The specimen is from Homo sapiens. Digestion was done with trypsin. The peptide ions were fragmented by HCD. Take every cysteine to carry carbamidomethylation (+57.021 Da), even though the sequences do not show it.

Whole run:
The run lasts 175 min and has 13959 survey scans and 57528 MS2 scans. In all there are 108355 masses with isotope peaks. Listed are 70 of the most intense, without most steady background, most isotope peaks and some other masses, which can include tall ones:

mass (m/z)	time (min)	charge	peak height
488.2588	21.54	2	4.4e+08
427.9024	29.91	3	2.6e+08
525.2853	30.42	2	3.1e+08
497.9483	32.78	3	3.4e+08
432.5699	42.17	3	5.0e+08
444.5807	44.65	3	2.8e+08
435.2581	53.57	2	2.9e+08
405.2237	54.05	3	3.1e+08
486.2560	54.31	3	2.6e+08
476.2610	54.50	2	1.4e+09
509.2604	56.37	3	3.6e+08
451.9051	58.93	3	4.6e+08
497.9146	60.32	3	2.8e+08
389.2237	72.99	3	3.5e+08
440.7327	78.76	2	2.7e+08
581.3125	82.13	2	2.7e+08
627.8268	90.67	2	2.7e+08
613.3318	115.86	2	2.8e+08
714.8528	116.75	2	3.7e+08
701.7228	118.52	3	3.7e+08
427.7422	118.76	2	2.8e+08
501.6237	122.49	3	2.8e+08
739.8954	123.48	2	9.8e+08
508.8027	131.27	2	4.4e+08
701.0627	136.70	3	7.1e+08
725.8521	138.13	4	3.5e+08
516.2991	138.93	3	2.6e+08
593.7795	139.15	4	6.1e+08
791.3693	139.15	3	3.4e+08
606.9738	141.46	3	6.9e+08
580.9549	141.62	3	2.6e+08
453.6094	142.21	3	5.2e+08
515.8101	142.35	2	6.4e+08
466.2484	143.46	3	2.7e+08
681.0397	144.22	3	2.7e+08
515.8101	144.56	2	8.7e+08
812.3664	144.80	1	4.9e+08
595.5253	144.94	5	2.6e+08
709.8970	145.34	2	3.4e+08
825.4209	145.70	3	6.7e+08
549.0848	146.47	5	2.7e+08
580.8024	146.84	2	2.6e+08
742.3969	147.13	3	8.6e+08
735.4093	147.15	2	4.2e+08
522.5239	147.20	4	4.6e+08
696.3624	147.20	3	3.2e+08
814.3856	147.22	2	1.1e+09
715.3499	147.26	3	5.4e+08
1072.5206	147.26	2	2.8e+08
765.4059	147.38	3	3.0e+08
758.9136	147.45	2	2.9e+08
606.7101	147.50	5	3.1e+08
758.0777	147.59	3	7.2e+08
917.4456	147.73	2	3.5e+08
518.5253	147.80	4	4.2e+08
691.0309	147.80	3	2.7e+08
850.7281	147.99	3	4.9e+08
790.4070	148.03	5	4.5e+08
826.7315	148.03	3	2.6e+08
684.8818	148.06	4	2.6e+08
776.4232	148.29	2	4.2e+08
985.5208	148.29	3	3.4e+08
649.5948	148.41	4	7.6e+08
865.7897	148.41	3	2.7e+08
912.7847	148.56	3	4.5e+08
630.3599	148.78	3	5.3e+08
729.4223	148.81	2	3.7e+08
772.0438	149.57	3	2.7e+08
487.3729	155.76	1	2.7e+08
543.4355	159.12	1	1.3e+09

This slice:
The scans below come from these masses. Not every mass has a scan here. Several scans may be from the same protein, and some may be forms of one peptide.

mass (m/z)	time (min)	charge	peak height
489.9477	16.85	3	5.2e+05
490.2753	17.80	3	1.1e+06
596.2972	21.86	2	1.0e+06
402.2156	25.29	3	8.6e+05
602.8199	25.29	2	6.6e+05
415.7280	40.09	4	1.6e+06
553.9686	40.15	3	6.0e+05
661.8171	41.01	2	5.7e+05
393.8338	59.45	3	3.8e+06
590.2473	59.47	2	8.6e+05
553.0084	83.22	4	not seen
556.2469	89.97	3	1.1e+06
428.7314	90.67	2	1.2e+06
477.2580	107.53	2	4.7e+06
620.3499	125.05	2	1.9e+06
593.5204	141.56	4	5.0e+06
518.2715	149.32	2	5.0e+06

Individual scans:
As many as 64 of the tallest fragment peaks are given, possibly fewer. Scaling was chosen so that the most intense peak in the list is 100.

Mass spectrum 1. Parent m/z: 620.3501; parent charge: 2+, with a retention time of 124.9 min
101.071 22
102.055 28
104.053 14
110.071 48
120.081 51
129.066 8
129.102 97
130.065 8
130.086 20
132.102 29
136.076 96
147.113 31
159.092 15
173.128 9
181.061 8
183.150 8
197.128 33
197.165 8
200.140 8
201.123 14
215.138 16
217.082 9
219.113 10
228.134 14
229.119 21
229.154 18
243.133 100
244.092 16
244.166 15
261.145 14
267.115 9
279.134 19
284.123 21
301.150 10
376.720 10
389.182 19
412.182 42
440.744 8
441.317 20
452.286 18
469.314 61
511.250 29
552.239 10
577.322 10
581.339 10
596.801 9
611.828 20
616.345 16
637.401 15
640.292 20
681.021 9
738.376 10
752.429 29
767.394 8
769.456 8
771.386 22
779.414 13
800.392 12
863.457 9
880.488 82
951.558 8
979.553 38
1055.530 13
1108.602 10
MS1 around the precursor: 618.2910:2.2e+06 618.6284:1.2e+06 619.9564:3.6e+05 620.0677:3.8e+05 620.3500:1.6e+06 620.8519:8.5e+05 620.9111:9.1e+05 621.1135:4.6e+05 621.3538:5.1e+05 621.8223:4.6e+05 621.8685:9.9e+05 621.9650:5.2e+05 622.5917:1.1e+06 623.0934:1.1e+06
Fragment ions: 132.10 [y1] | 261.15 [y2] | 771.39 [y7] | 469.31 [b4] | 637.40 [b6] | 752.43 [b7] | 376.72 [b7++] | 880.49 [b8] | 440.74 [b8++] | 979.55 [b9] | 1108.60 [b10] | 243.13 [y2-H2O] | 452.29 [b4-NH3] | 863.46 [b8-NH3] | 441.32 [a4] | 951.56 [a9] | 611.83 [precursor-NH3++] | 284.12 [PAD internal] | 412.18 [PADQ internal] | 511.25 [PADQV internal] | 640.29 [PADQVE internal] | 101.07 [imm. Q] | 102.06 [imm. E]
Assignment: KLNIPADQVEL
Est. probability: 99%
Protein: Pyridoxal phosphate homeostasis protein (PLPBP, O94903)

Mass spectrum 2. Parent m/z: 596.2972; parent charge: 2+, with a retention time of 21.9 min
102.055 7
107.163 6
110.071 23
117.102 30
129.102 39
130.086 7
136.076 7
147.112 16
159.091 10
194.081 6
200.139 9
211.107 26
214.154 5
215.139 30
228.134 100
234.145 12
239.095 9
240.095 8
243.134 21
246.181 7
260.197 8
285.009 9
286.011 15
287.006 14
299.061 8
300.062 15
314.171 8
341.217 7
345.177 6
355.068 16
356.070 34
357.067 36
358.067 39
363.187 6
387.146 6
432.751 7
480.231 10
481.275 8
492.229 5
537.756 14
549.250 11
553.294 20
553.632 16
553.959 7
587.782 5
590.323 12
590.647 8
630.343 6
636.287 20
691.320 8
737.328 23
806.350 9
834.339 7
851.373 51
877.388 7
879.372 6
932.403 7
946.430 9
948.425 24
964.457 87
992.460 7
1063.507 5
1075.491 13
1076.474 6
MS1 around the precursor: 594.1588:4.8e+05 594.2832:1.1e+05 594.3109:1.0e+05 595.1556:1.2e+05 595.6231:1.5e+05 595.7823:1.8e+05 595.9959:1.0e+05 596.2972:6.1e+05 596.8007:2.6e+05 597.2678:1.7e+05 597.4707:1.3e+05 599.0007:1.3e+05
Fragment ions: 147.11 [y1] | 234.15 [y2] | 363.19 [y3] | 492.23 [y4] | 549.25 [y5] | 636.29 [y6] | 737.33 [y7] | 851.37 [y8] | 964.46 [y9] | 228.13 [b2] | 341.22 [b3] | 129.10 [y1-H2O] | 130.09 [y1-NH3] | 345.18 [y3-H2O] | 834.34 [y8-NH3] | 1075.49 [y10-NH3] | 537.76 [y10-H2O++] | 211.11 [b2-NH3] | 200.14 [a2] | 587.78 [precursor-NH3++] | 102.06 [imm. E]
Assignment: VQINTSGEESK
Est. probability: 99%
Protein: Pyridoxal phosphate homeostasis protein (PLPBP, O94903)

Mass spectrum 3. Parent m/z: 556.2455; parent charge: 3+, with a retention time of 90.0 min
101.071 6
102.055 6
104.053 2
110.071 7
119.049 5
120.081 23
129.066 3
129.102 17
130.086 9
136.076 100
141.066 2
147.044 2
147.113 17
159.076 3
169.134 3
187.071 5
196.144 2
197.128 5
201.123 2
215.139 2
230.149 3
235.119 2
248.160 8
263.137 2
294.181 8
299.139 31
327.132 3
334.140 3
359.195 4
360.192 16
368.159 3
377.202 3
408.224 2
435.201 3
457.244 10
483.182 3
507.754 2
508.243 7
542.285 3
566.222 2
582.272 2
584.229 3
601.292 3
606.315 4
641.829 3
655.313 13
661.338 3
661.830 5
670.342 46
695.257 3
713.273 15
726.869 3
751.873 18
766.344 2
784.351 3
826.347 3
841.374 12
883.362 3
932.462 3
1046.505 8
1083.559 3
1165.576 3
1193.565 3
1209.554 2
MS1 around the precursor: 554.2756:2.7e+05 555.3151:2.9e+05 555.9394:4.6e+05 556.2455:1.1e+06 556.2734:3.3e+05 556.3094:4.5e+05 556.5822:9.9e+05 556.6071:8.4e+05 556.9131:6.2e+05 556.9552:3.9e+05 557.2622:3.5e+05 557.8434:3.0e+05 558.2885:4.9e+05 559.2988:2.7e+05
Fragment ions: 147.11 [y1] | 248.16 [y2] | 377.20 [y3] | 508.24 [y4] | 655.31 [y5] | 784.35 [y6] | 841.37 [y7] | 368.16 [b3] | 584.23 [b5] | 713.27 [b6] | 826.35 [b7] | 129.10 [y1-H2O] | 130.09 [y1-NH3] | 230.15 [y2-H2O] | 359.20 [y3-H2O] | 766.34 [y6-H2O] | 566.22 [b5-H2O] | 695.26 [b6-H2O] | 334.14 [GEF internal] | 483.18 [EHSE internal] | 102.06 [imm. E] | 104.05 [imm. M] | 110.07 [imm. H] | 120.08 [imm. F]
Assignment: TEHSEELGEFMETK
Est. probability: 99%
Protein: Rho guanine nucleotide exchange factor 7 (ARHGEF7, Q14155)

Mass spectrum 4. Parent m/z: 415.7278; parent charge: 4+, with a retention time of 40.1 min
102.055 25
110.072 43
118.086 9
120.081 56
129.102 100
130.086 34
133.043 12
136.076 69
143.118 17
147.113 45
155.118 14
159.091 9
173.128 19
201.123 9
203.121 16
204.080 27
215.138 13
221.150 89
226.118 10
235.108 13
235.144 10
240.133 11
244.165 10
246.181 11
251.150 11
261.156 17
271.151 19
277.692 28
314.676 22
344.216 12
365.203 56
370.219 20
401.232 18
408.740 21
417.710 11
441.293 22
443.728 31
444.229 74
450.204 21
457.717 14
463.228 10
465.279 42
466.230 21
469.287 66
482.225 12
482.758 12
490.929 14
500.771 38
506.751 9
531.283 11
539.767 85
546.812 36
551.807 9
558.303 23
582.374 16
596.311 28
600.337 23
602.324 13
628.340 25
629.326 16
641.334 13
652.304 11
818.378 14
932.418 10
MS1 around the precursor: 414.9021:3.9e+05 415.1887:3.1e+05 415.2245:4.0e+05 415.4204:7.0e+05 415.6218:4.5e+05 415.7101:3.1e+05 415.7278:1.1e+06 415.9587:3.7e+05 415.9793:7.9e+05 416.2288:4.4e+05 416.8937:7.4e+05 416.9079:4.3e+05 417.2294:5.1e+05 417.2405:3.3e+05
Fragment ions: 147.11 [y1] | 261.16 [y2] | 466.23 [y7++] | 539.77 [y8++] | 596.31 [y9++] | 271.15 [b3] | 370.22 [b4] | 469.29 [b5] | 582.37 [b6] | 129.10 [y1-H2O] | 130.09 [y1-NH3] | 457.72 [y7-NH3++] | 441.29 [a5] | 102.06 [imm. E] | 120.08 [imm. F]
Assignment: GGRVVIFQREQENK
Est. probability: 99%
Protein: Serine/threonine-protein phosphatase 2A 55 kDa regulatory subunit B delta isoform (PPP2R2D, Q66LE6)

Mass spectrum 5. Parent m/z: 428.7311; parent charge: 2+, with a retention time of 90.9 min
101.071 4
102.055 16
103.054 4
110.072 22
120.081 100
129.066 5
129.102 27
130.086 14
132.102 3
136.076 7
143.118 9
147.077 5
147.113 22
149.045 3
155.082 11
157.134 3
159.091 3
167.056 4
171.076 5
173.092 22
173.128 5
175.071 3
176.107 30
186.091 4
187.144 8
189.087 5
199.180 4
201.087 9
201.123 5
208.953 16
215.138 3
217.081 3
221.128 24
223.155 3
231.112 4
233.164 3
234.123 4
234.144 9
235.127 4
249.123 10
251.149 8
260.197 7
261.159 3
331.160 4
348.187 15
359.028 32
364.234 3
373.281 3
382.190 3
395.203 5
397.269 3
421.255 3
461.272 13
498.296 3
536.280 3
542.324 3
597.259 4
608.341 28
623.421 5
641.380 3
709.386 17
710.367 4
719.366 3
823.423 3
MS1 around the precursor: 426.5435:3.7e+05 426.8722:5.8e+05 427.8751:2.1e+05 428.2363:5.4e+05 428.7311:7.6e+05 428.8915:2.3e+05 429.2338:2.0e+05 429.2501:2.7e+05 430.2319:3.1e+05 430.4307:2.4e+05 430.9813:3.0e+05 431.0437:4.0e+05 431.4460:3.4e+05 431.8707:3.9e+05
Fragment ions: 147.11 [y1] | 234.14 [y2] | 348.19 [y3] | 461.27 [y4] | 608.34 [y5] | 709.39 [y6] | 249.12 [b2] | 129.10 [y1-H2O] | 130.09 [y1-NH3] | 331.16 [y3-NH3] | 231.11 [b2-H2O] | 221.13 [a2] | 233.16 [FL-CO internal] | 261.16 [FL internal] | 120.08 [imm. F]
Assignment: FTFLNSK
Est. probability: 99%
Protein: Myelin-associated oligodendrocyte basic protein (MOBP, Q13875)

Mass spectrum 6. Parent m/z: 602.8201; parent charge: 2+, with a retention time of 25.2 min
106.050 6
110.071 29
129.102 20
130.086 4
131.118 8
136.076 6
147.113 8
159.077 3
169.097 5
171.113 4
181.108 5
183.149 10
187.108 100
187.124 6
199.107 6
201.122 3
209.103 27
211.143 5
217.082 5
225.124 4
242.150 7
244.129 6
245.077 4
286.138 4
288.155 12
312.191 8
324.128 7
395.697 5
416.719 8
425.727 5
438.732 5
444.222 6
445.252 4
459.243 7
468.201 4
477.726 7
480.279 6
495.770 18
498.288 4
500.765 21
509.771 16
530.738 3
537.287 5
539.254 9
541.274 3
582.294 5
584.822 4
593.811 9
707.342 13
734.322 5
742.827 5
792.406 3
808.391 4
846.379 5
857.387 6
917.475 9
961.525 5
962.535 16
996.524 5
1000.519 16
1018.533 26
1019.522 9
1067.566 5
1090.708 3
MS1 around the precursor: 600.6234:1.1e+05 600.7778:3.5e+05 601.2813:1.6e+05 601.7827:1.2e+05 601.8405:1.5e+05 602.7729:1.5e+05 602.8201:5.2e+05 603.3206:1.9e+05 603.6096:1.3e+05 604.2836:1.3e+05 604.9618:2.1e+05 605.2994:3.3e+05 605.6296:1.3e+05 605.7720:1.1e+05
Fragment ions: 187.11 [y2] | 288.16 [y3] | 498.29 [y5] | 996.52 [y10] | 1067.57 [y11] | 209.10 [b2] | 324.13 [b3] | 539.25 [b5] | 707.34 [b7] | 917.48 [b9] | 459.24 [b9++] | 1018.53 [b10] | 509.77 [b10++] | 169.10 [y2-H2O] | 480.28 [y5-H2O] | 1000.52 [b10-H2O] | 500.77 [b10-H2O++] | 181.11 [a2] | 593.81 [precursor-H2O++] | 171.11 [TP-CO internal] | 183.15 [PL-CO internal] | 199.11 [TP internal] | 211.14 [PL internal] | 312.19 [PLT internal] | 110.07 [imm. H]
Assignment: HADSKPAPLTPA
Est. probability: 99%
Protein: Rho guanine nucleotide exchange factor 7 (ARHGEF7, Q14155)

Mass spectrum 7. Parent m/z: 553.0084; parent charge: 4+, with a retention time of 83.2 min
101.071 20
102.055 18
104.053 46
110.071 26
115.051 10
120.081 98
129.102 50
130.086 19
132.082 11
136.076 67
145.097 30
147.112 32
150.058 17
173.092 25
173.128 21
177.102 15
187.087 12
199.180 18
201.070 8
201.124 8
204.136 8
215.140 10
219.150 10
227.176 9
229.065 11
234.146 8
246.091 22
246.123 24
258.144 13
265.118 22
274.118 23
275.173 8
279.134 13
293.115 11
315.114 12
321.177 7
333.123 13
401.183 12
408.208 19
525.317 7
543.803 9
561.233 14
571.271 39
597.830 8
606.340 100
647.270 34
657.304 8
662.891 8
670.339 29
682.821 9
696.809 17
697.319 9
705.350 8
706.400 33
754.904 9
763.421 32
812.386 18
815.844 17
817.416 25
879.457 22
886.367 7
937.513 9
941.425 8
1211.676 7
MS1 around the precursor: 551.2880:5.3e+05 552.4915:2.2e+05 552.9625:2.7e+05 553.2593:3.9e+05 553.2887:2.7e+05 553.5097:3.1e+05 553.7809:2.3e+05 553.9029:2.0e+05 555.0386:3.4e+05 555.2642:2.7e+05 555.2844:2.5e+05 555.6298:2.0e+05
Fragment ions: 147.11 [y1] | 234.15 [y2] | 321.18 [y3] | 408.21 [y4] | 571.27 [y5] | 670.34 [y6] | 817.42 [y7] | 173.09 [b2] | 657.30 [b6] | 647.27 [b11++] | 696.81 [b12++] | 129.10 [y1-H2O] | 130.09 [y1-NH3] | 145.10 [a2] | 101.07 [imm. Q] | 102.06 [imm. E] | 110.07 [imm. H] | 120.08 [imm. F] | 136.08 [imm. Y]
Assignment: TAAEFHPHQCNVFVYSSSK
Est. probability: 99%
Protein: Serine/threonine-protein phosphatase 2A 55 kDa regulatory subunit B delta isoform (PPP2R2D, Q66LE6)

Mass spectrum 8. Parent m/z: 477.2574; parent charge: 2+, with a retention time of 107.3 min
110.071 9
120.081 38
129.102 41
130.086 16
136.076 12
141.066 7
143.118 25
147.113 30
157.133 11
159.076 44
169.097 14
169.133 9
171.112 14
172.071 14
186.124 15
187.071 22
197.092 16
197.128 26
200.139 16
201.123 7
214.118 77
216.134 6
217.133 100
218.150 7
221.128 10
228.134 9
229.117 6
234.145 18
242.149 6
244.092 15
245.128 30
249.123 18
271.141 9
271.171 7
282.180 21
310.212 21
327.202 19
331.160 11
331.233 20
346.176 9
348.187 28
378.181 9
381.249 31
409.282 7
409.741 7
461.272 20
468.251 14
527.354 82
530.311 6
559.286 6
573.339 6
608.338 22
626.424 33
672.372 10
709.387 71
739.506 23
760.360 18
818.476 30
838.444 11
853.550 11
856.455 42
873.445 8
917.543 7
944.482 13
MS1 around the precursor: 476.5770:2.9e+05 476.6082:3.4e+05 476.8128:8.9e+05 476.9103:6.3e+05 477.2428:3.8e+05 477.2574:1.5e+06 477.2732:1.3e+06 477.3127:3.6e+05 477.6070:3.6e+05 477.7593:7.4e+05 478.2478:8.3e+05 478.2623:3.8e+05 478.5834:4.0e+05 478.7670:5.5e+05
Against scan 5, the neutral mass is about 97.05 Da heavier. Shared peaks include scan 5's y1, y2, y3, y4, y5 and y6. Moved by the same mass: that scan's b2 to 346.18 (b3 here).
Fragment ions: 147.11 [y1] | 234.15 [y2] | 348.19 [y3] | 461.27 [y4] | 608.34 [y5] | 709.39 [y6] | 856.46 [y7] | 245.13 [b2] | 346.18 [b3] | 129.10 [y1-H2O] | 130.09 [y1-NH3] | 216.13 [y2-H2O] | 331.16 [y3-NH3] | 838.44 [y7-H2O] | 217.13 [a2] | 468.25 [precursor-H2O++] | 120.08 [imm. F]
Assignment: PFTFLNSK
Est. probability: 99%
Protein: Myelin-associated oligodendrocyte basic protein (MOBP, Q13875)

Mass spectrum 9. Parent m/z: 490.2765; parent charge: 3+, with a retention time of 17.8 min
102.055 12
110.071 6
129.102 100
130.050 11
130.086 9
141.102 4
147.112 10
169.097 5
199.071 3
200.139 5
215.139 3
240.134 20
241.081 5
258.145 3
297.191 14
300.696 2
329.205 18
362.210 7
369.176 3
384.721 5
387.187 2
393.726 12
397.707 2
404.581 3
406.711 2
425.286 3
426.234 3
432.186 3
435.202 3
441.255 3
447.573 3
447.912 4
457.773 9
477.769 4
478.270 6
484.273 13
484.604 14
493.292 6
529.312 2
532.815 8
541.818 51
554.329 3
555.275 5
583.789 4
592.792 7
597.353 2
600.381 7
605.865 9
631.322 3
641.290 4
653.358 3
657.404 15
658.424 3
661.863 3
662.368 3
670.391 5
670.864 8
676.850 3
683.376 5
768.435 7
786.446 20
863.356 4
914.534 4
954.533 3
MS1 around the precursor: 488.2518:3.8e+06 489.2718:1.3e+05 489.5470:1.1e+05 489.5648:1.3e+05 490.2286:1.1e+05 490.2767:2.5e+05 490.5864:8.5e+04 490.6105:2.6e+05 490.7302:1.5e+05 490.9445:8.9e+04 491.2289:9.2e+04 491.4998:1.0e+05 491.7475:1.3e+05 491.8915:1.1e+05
Fragment ions: 147.11 [y1] | 600.38 [y5] | 300.70 [y5++] | 657.40 [y6] | 329.21 [y6++] | 786.45 [y7] | 393.73 [y7++] | 914.53 [y8] | 457.77 [y8++] | 493.29 [y9++] | 541.82 [y10++] | 605.87 [y11++] | 683.38 [b6] | 406.71 [b7++] | 661.86 [b12++] | 129.10 [y1-H2O] | 130.09 [y1-NH3] | 768.44 [y7-H2O] | 384.72 [y7-H2O++] | 532.82 [y10-H2O++] | 597.35 [y11-NH3++] | 397.71 [b7-H2O++] | 484.27 [precursor-H2O+++] | 484.60 [precursor-NH3+++] | 141.10 [PA-CO internal] | 169.10 [PA internal] | 200.14 [AK internal] | 240.13 [KE-H2O internal] | 258.15 [KE internal] | 297.19 [KPA internal] | 425.29 [KPAK internal] | 426.23 [PAKE internal] | 102.06 [imm. E] | 662.37 [b12++ iso1]
Assignment: [+43.0058]-SQKPAKEGPRLSK
Est. probability: 85%
Protein: Myelin-associated oligodendrocyte basic protein (MOBP, Q13875)

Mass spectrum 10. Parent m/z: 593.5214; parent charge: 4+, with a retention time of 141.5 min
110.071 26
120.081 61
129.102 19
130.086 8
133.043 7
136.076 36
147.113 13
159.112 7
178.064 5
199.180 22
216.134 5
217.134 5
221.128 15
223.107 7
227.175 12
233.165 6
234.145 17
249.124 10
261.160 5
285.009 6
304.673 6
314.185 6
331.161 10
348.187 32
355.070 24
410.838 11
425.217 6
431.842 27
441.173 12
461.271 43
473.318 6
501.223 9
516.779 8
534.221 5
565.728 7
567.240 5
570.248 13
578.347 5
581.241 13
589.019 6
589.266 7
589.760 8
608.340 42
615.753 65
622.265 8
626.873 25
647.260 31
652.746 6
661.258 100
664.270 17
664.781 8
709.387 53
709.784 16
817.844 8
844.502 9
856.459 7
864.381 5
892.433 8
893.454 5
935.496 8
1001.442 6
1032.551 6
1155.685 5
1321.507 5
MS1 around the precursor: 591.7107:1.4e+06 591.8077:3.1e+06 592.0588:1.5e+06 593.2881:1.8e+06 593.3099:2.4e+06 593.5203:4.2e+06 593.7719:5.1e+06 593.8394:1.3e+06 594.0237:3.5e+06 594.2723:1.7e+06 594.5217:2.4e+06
Relative to scan 8, this peptide measures about 1417.56 Da heavier. Recurring here: scan 8's y1, y2, y3, y4, y5, y6 and y7.
Fragment ions: 147.11 [y1] | 234.15 [y2] | 348.19 [y3] | 461.27 [y4] | 608.34 [y5] | 304.67 [y5++] | 709.39 [y6] | 856.46 [y7] | 664.27 [b5] | 864.38 [b7] | 1001.44 [b8] | 501.22 [b8++] | 581.24 [b9++] | 1321.51 [b10] | 661.26 [b10++] | 441.17 [b10+++] | 709.78 [b11++] | 129.10 [y1-H2O] | 130.09 [y1-NH3] | 216.13 [y2-H2O] | 331.16 [y3-NH3] | 935.50 [y8-H2O] | 1032.55 [y9-H2O] | 516.78 [y9-H2O++] | 223.11 [a2] | 589.02 [precursor-H2O++++] | 589.27 [precursor-NH3++++] | 221.13 [FT-CO internal] | 233.17 [FL-CO internal] | 249.12 [FT internal] | 261.16 [FL internal] | 110.07 [imm. H] | 120.08 [imm. F] | 133.04 [imm. C(cam)] | 136.08 [imm. Y]
Assignment: YSEHFSIHCCPPFTFLNSK
Est. probability: 99%
Protein: Myelin-associated oligodendrocyte basic protein (MOBP, Q13875)

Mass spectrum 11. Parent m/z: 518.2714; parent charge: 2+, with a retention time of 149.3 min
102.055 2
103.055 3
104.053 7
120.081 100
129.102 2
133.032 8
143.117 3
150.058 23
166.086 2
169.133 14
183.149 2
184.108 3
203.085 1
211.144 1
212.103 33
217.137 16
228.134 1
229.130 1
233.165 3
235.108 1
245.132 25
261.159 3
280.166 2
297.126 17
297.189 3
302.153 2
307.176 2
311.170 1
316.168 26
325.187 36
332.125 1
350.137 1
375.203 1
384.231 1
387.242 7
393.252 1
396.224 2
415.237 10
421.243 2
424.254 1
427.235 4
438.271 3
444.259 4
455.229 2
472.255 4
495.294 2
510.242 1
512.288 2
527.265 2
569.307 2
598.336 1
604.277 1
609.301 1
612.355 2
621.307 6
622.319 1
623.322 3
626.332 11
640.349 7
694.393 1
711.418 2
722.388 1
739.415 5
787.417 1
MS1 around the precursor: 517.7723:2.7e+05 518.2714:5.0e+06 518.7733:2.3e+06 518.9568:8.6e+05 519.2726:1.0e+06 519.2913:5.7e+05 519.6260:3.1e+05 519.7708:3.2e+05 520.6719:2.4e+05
Fragment ions: 150.06 [y1] | 297.13 [y2] | 621.31 [y5] | 245.13 [b2] | 316.17 [b3] | 415.24 [b4] | 512.29 [b5] | 626.33 [b6] | 739.42 [b7] | 604.28 [y5-NH3] | 609.30 [b6-NH3] | 722.39 [b7-NH3] | 217.14 [a2] | 387.24 [a4] | 598.34 [a6] | 711.42 [a7] | 184.11 [PN-CO internal] | 203.09 [MA internal] | 212.10 [PN internal] | 228.13 [NL internal] | 233.17 [LF-CO internal] | 261.16 [LF internal] | 302.15 [MAV internal] | 311.17 [VPN internal] | 325.19 [PNL internal] | 375.20 [NLF internal] | 424.25 [VPNL internal] | 472.26 [PNLF internal] | 104.05 [imm. M] | 120.08 [imm. F]
Assignment: LMAVPNLFM
Est. probability: 99%
Protein: Pyridoxal phosphate homeostasis protein (PLPBP, O94903)

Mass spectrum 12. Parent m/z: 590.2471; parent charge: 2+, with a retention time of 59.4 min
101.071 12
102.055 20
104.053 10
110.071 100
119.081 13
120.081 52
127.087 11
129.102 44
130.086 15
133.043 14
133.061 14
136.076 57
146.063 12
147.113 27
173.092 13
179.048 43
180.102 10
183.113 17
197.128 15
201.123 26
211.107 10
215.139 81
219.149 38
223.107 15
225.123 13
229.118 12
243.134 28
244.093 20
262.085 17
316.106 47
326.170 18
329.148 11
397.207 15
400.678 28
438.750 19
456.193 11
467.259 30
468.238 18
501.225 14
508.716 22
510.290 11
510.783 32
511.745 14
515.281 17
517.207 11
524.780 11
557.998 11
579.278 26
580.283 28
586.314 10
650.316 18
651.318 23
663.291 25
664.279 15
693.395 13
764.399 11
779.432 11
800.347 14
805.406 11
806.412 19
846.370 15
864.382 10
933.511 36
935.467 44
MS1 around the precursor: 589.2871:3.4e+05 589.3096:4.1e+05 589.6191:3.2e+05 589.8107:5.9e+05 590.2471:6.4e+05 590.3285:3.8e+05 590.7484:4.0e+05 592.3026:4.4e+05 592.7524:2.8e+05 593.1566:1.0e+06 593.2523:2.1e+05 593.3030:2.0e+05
Relative to scan 10, this peptide measures about 1191.58 Da lighter. Shared peaks include scan 10's b5, b7 and b8++.
Fragment ions: 179.05 [y1] | 316.11 [y2] | 663.29 [y5] | 800.35 [y6] | 400.68 [y6++] | 508.72 [y8++] | 517.21 [b4] | 664.28 [b5] | 864.38 [b7] | 501.23 [b8++] | 456.19 [y7-H2O++] | 846.37 [b7-H2O] | 223.11 [a2] | 102.06 [imm. E] | 110.07 [imm. H] | 120.08 [imm. F] | 133.04 [imm. C(cam)] | 136.08 [imm. Y]
Assignment: YSEHFSIHC
Est. probability: 98%
Protein: Myelin-associated oligodendrocyte basic protein (MOBP, Q13875)

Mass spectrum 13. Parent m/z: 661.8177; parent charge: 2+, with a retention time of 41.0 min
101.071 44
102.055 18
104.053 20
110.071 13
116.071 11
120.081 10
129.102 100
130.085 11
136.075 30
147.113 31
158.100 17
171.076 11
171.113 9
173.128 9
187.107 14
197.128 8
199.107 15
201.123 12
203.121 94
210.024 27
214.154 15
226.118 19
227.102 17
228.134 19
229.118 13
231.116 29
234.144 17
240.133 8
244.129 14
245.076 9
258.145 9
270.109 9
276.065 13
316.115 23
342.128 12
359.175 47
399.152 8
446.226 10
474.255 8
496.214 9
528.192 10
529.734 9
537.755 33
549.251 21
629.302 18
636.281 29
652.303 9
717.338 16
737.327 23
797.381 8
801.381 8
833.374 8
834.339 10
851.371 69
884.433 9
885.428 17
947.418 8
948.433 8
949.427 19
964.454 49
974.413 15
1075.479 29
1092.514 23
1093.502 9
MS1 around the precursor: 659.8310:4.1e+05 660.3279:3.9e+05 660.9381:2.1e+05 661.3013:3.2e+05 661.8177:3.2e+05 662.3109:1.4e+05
Against scan 2, the neutral mass is about 131.04 Da heavier. Shared peaks include that scan's y1, y2, y5, y6, y7, y8 and y9. Shifted by that mass: that scan's b2 to 359.18 (b3 here).
Fragment ions: 147.11 [y1] | 234.14 [y2] | 549.25 [y5] | 636.28 [y6] | 737.33 [y7] | 851.37 [y8] | 964.45 [y9] | 1092.51 [y10] | 231.12 [b2] | 359.18 [b3] | 129.10 [y1-H2O] | 130.09 [y1-NH3] | 834.34 [y8-NH3] | 1075.48 [y10-NH3] | 537.76 [y10-H2O++] | 203.12 [a2] | 228.13 [VQ internal] | 316.12 [GEE internal] | 101.07 [imm. Q] | 102.06 [imm. E] | 104.05 [imm. M]
Assignment: MVQINTSGEESK
Est. probability: 99%
Protein: Pyridoxal phosphate homeostasis protein (PLPBP, O94903)

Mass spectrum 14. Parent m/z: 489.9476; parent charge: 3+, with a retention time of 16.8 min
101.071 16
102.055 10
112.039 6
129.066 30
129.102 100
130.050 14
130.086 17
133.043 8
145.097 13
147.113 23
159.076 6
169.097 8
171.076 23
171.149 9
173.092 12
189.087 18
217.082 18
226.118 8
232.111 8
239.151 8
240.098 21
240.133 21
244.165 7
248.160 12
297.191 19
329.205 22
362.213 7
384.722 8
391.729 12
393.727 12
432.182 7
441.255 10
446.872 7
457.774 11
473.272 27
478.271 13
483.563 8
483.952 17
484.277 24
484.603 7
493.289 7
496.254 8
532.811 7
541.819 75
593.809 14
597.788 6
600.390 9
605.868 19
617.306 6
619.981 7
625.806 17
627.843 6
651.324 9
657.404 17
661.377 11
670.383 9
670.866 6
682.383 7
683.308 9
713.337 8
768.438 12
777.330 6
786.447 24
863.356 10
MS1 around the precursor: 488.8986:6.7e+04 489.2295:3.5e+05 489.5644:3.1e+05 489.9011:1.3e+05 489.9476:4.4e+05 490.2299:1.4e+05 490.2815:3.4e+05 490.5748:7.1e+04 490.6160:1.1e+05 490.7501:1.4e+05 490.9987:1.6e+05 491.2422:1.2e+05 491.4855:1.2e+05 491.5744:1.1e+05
Against scan 9, this peptide measures about 0.99 Da lighter. Shared peaks include that scan's y6, y6++, y7, y7++, y8++, y9++, y10++ and y11++. Shifted by that mass: scan 9's b6 to 682.38.
Fragment ions: 147.11 [y1] | 657.40 [y6] | 329.21 [y6++] | 786.45 [y7] | 393.73 [y7++] | 457.77 [y8++] | 493.29 [y9++] | 541.82 [y10++] | 605.87 [y11++] | 130.05 [b1] | 682.38 [b6] | 129.10 [y1-H2O] | 130.09 [y1-NH3] | 768.44 [y7-H2O] | 384.72 [y7-H2O++] | 532.81 [y10-H2O++] | 240.10 [b2-H2O] | 102.06 [a1] | 297.19 [KPA internal] | 101.07 [imm. Q]
Assignment: [+42.0106]-SQKPAKEGPRLSK
Est. probability: 99%
Protein: Myelin-associated oligodendrocyte basic protein (MOBP, Q13875)

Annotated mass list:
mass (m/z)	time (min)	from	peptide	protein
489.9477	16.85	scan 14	[+42.0106]-SQKPAKEGPRLSK	MOBP
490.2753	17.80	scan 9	[+43.0058]-SQKPAKEGPRLSK	MOBP
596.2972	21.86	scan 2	VQINTSGEESK	PLPBP
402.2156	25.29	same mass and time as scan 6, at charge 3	HADSKPAPLTPA	ARHGEF7
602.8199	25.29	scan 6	HADSKPAPLTPA	ARHGEF7
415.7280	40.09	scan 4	GGRVVIFQREQENK	PPP2R2D
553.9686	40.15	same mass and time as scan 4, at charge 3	GGRVVIFQREQENK	PPP2R2D
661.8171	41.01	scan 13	MVQINTSGEESK	PLPBP
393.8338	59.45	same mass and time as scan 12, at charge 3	YSEHFSIHC	MOBP
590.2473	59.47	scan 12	YSEHFSIHC	MOBP
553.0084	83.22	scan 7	TAAEFHPHQCNVFVYSSSK	PPP2R2D
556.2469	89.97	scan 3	TEHSEELGEFMETK	ARHGEF7
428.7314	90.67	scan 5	FTFLNSK	MOBP
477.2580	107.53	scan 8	PFTFLNSK	MOBP
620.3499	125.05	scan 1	KLNIPADQVEL	PLPBP
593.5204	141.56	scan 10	YSEHFSIHCCPPFTFLNSK	MOBP
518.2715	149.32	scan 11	LMAVPNLFM	PLPBP

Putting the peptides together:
- Scans 1, 2, 11 and 13: 4 peptides of Pyridoxal phosphate homeostasis protein (PLPBP, O94903). These scans cover residues 105-113, 142-153 and 211-221 of its 275 residues.
- Scans 3 and 6: 2 peptides of Rho guanine nucleotide exchange factor 7 (ARHGEF7, Q14155). These scans cover residues 376-389 and 608-619 of its 803 residues.
- Scans 4 and 7: 2 peptides of Serine/threonine-protein phosphatase 2A 55 kDa regulatory subunit B delta isoform (PPP2R2D, Q66LE6). These scans cover residues 55-68 and 236-254 of its 453 residues.
- Scans 5, 8, 9, 10, 12 and 14: 5 peptides of Myelin-associated oligodendrocyte basic protein (MOBP, Q13875). These scans cover residues 2-14 and 18-36 of its 183 residues.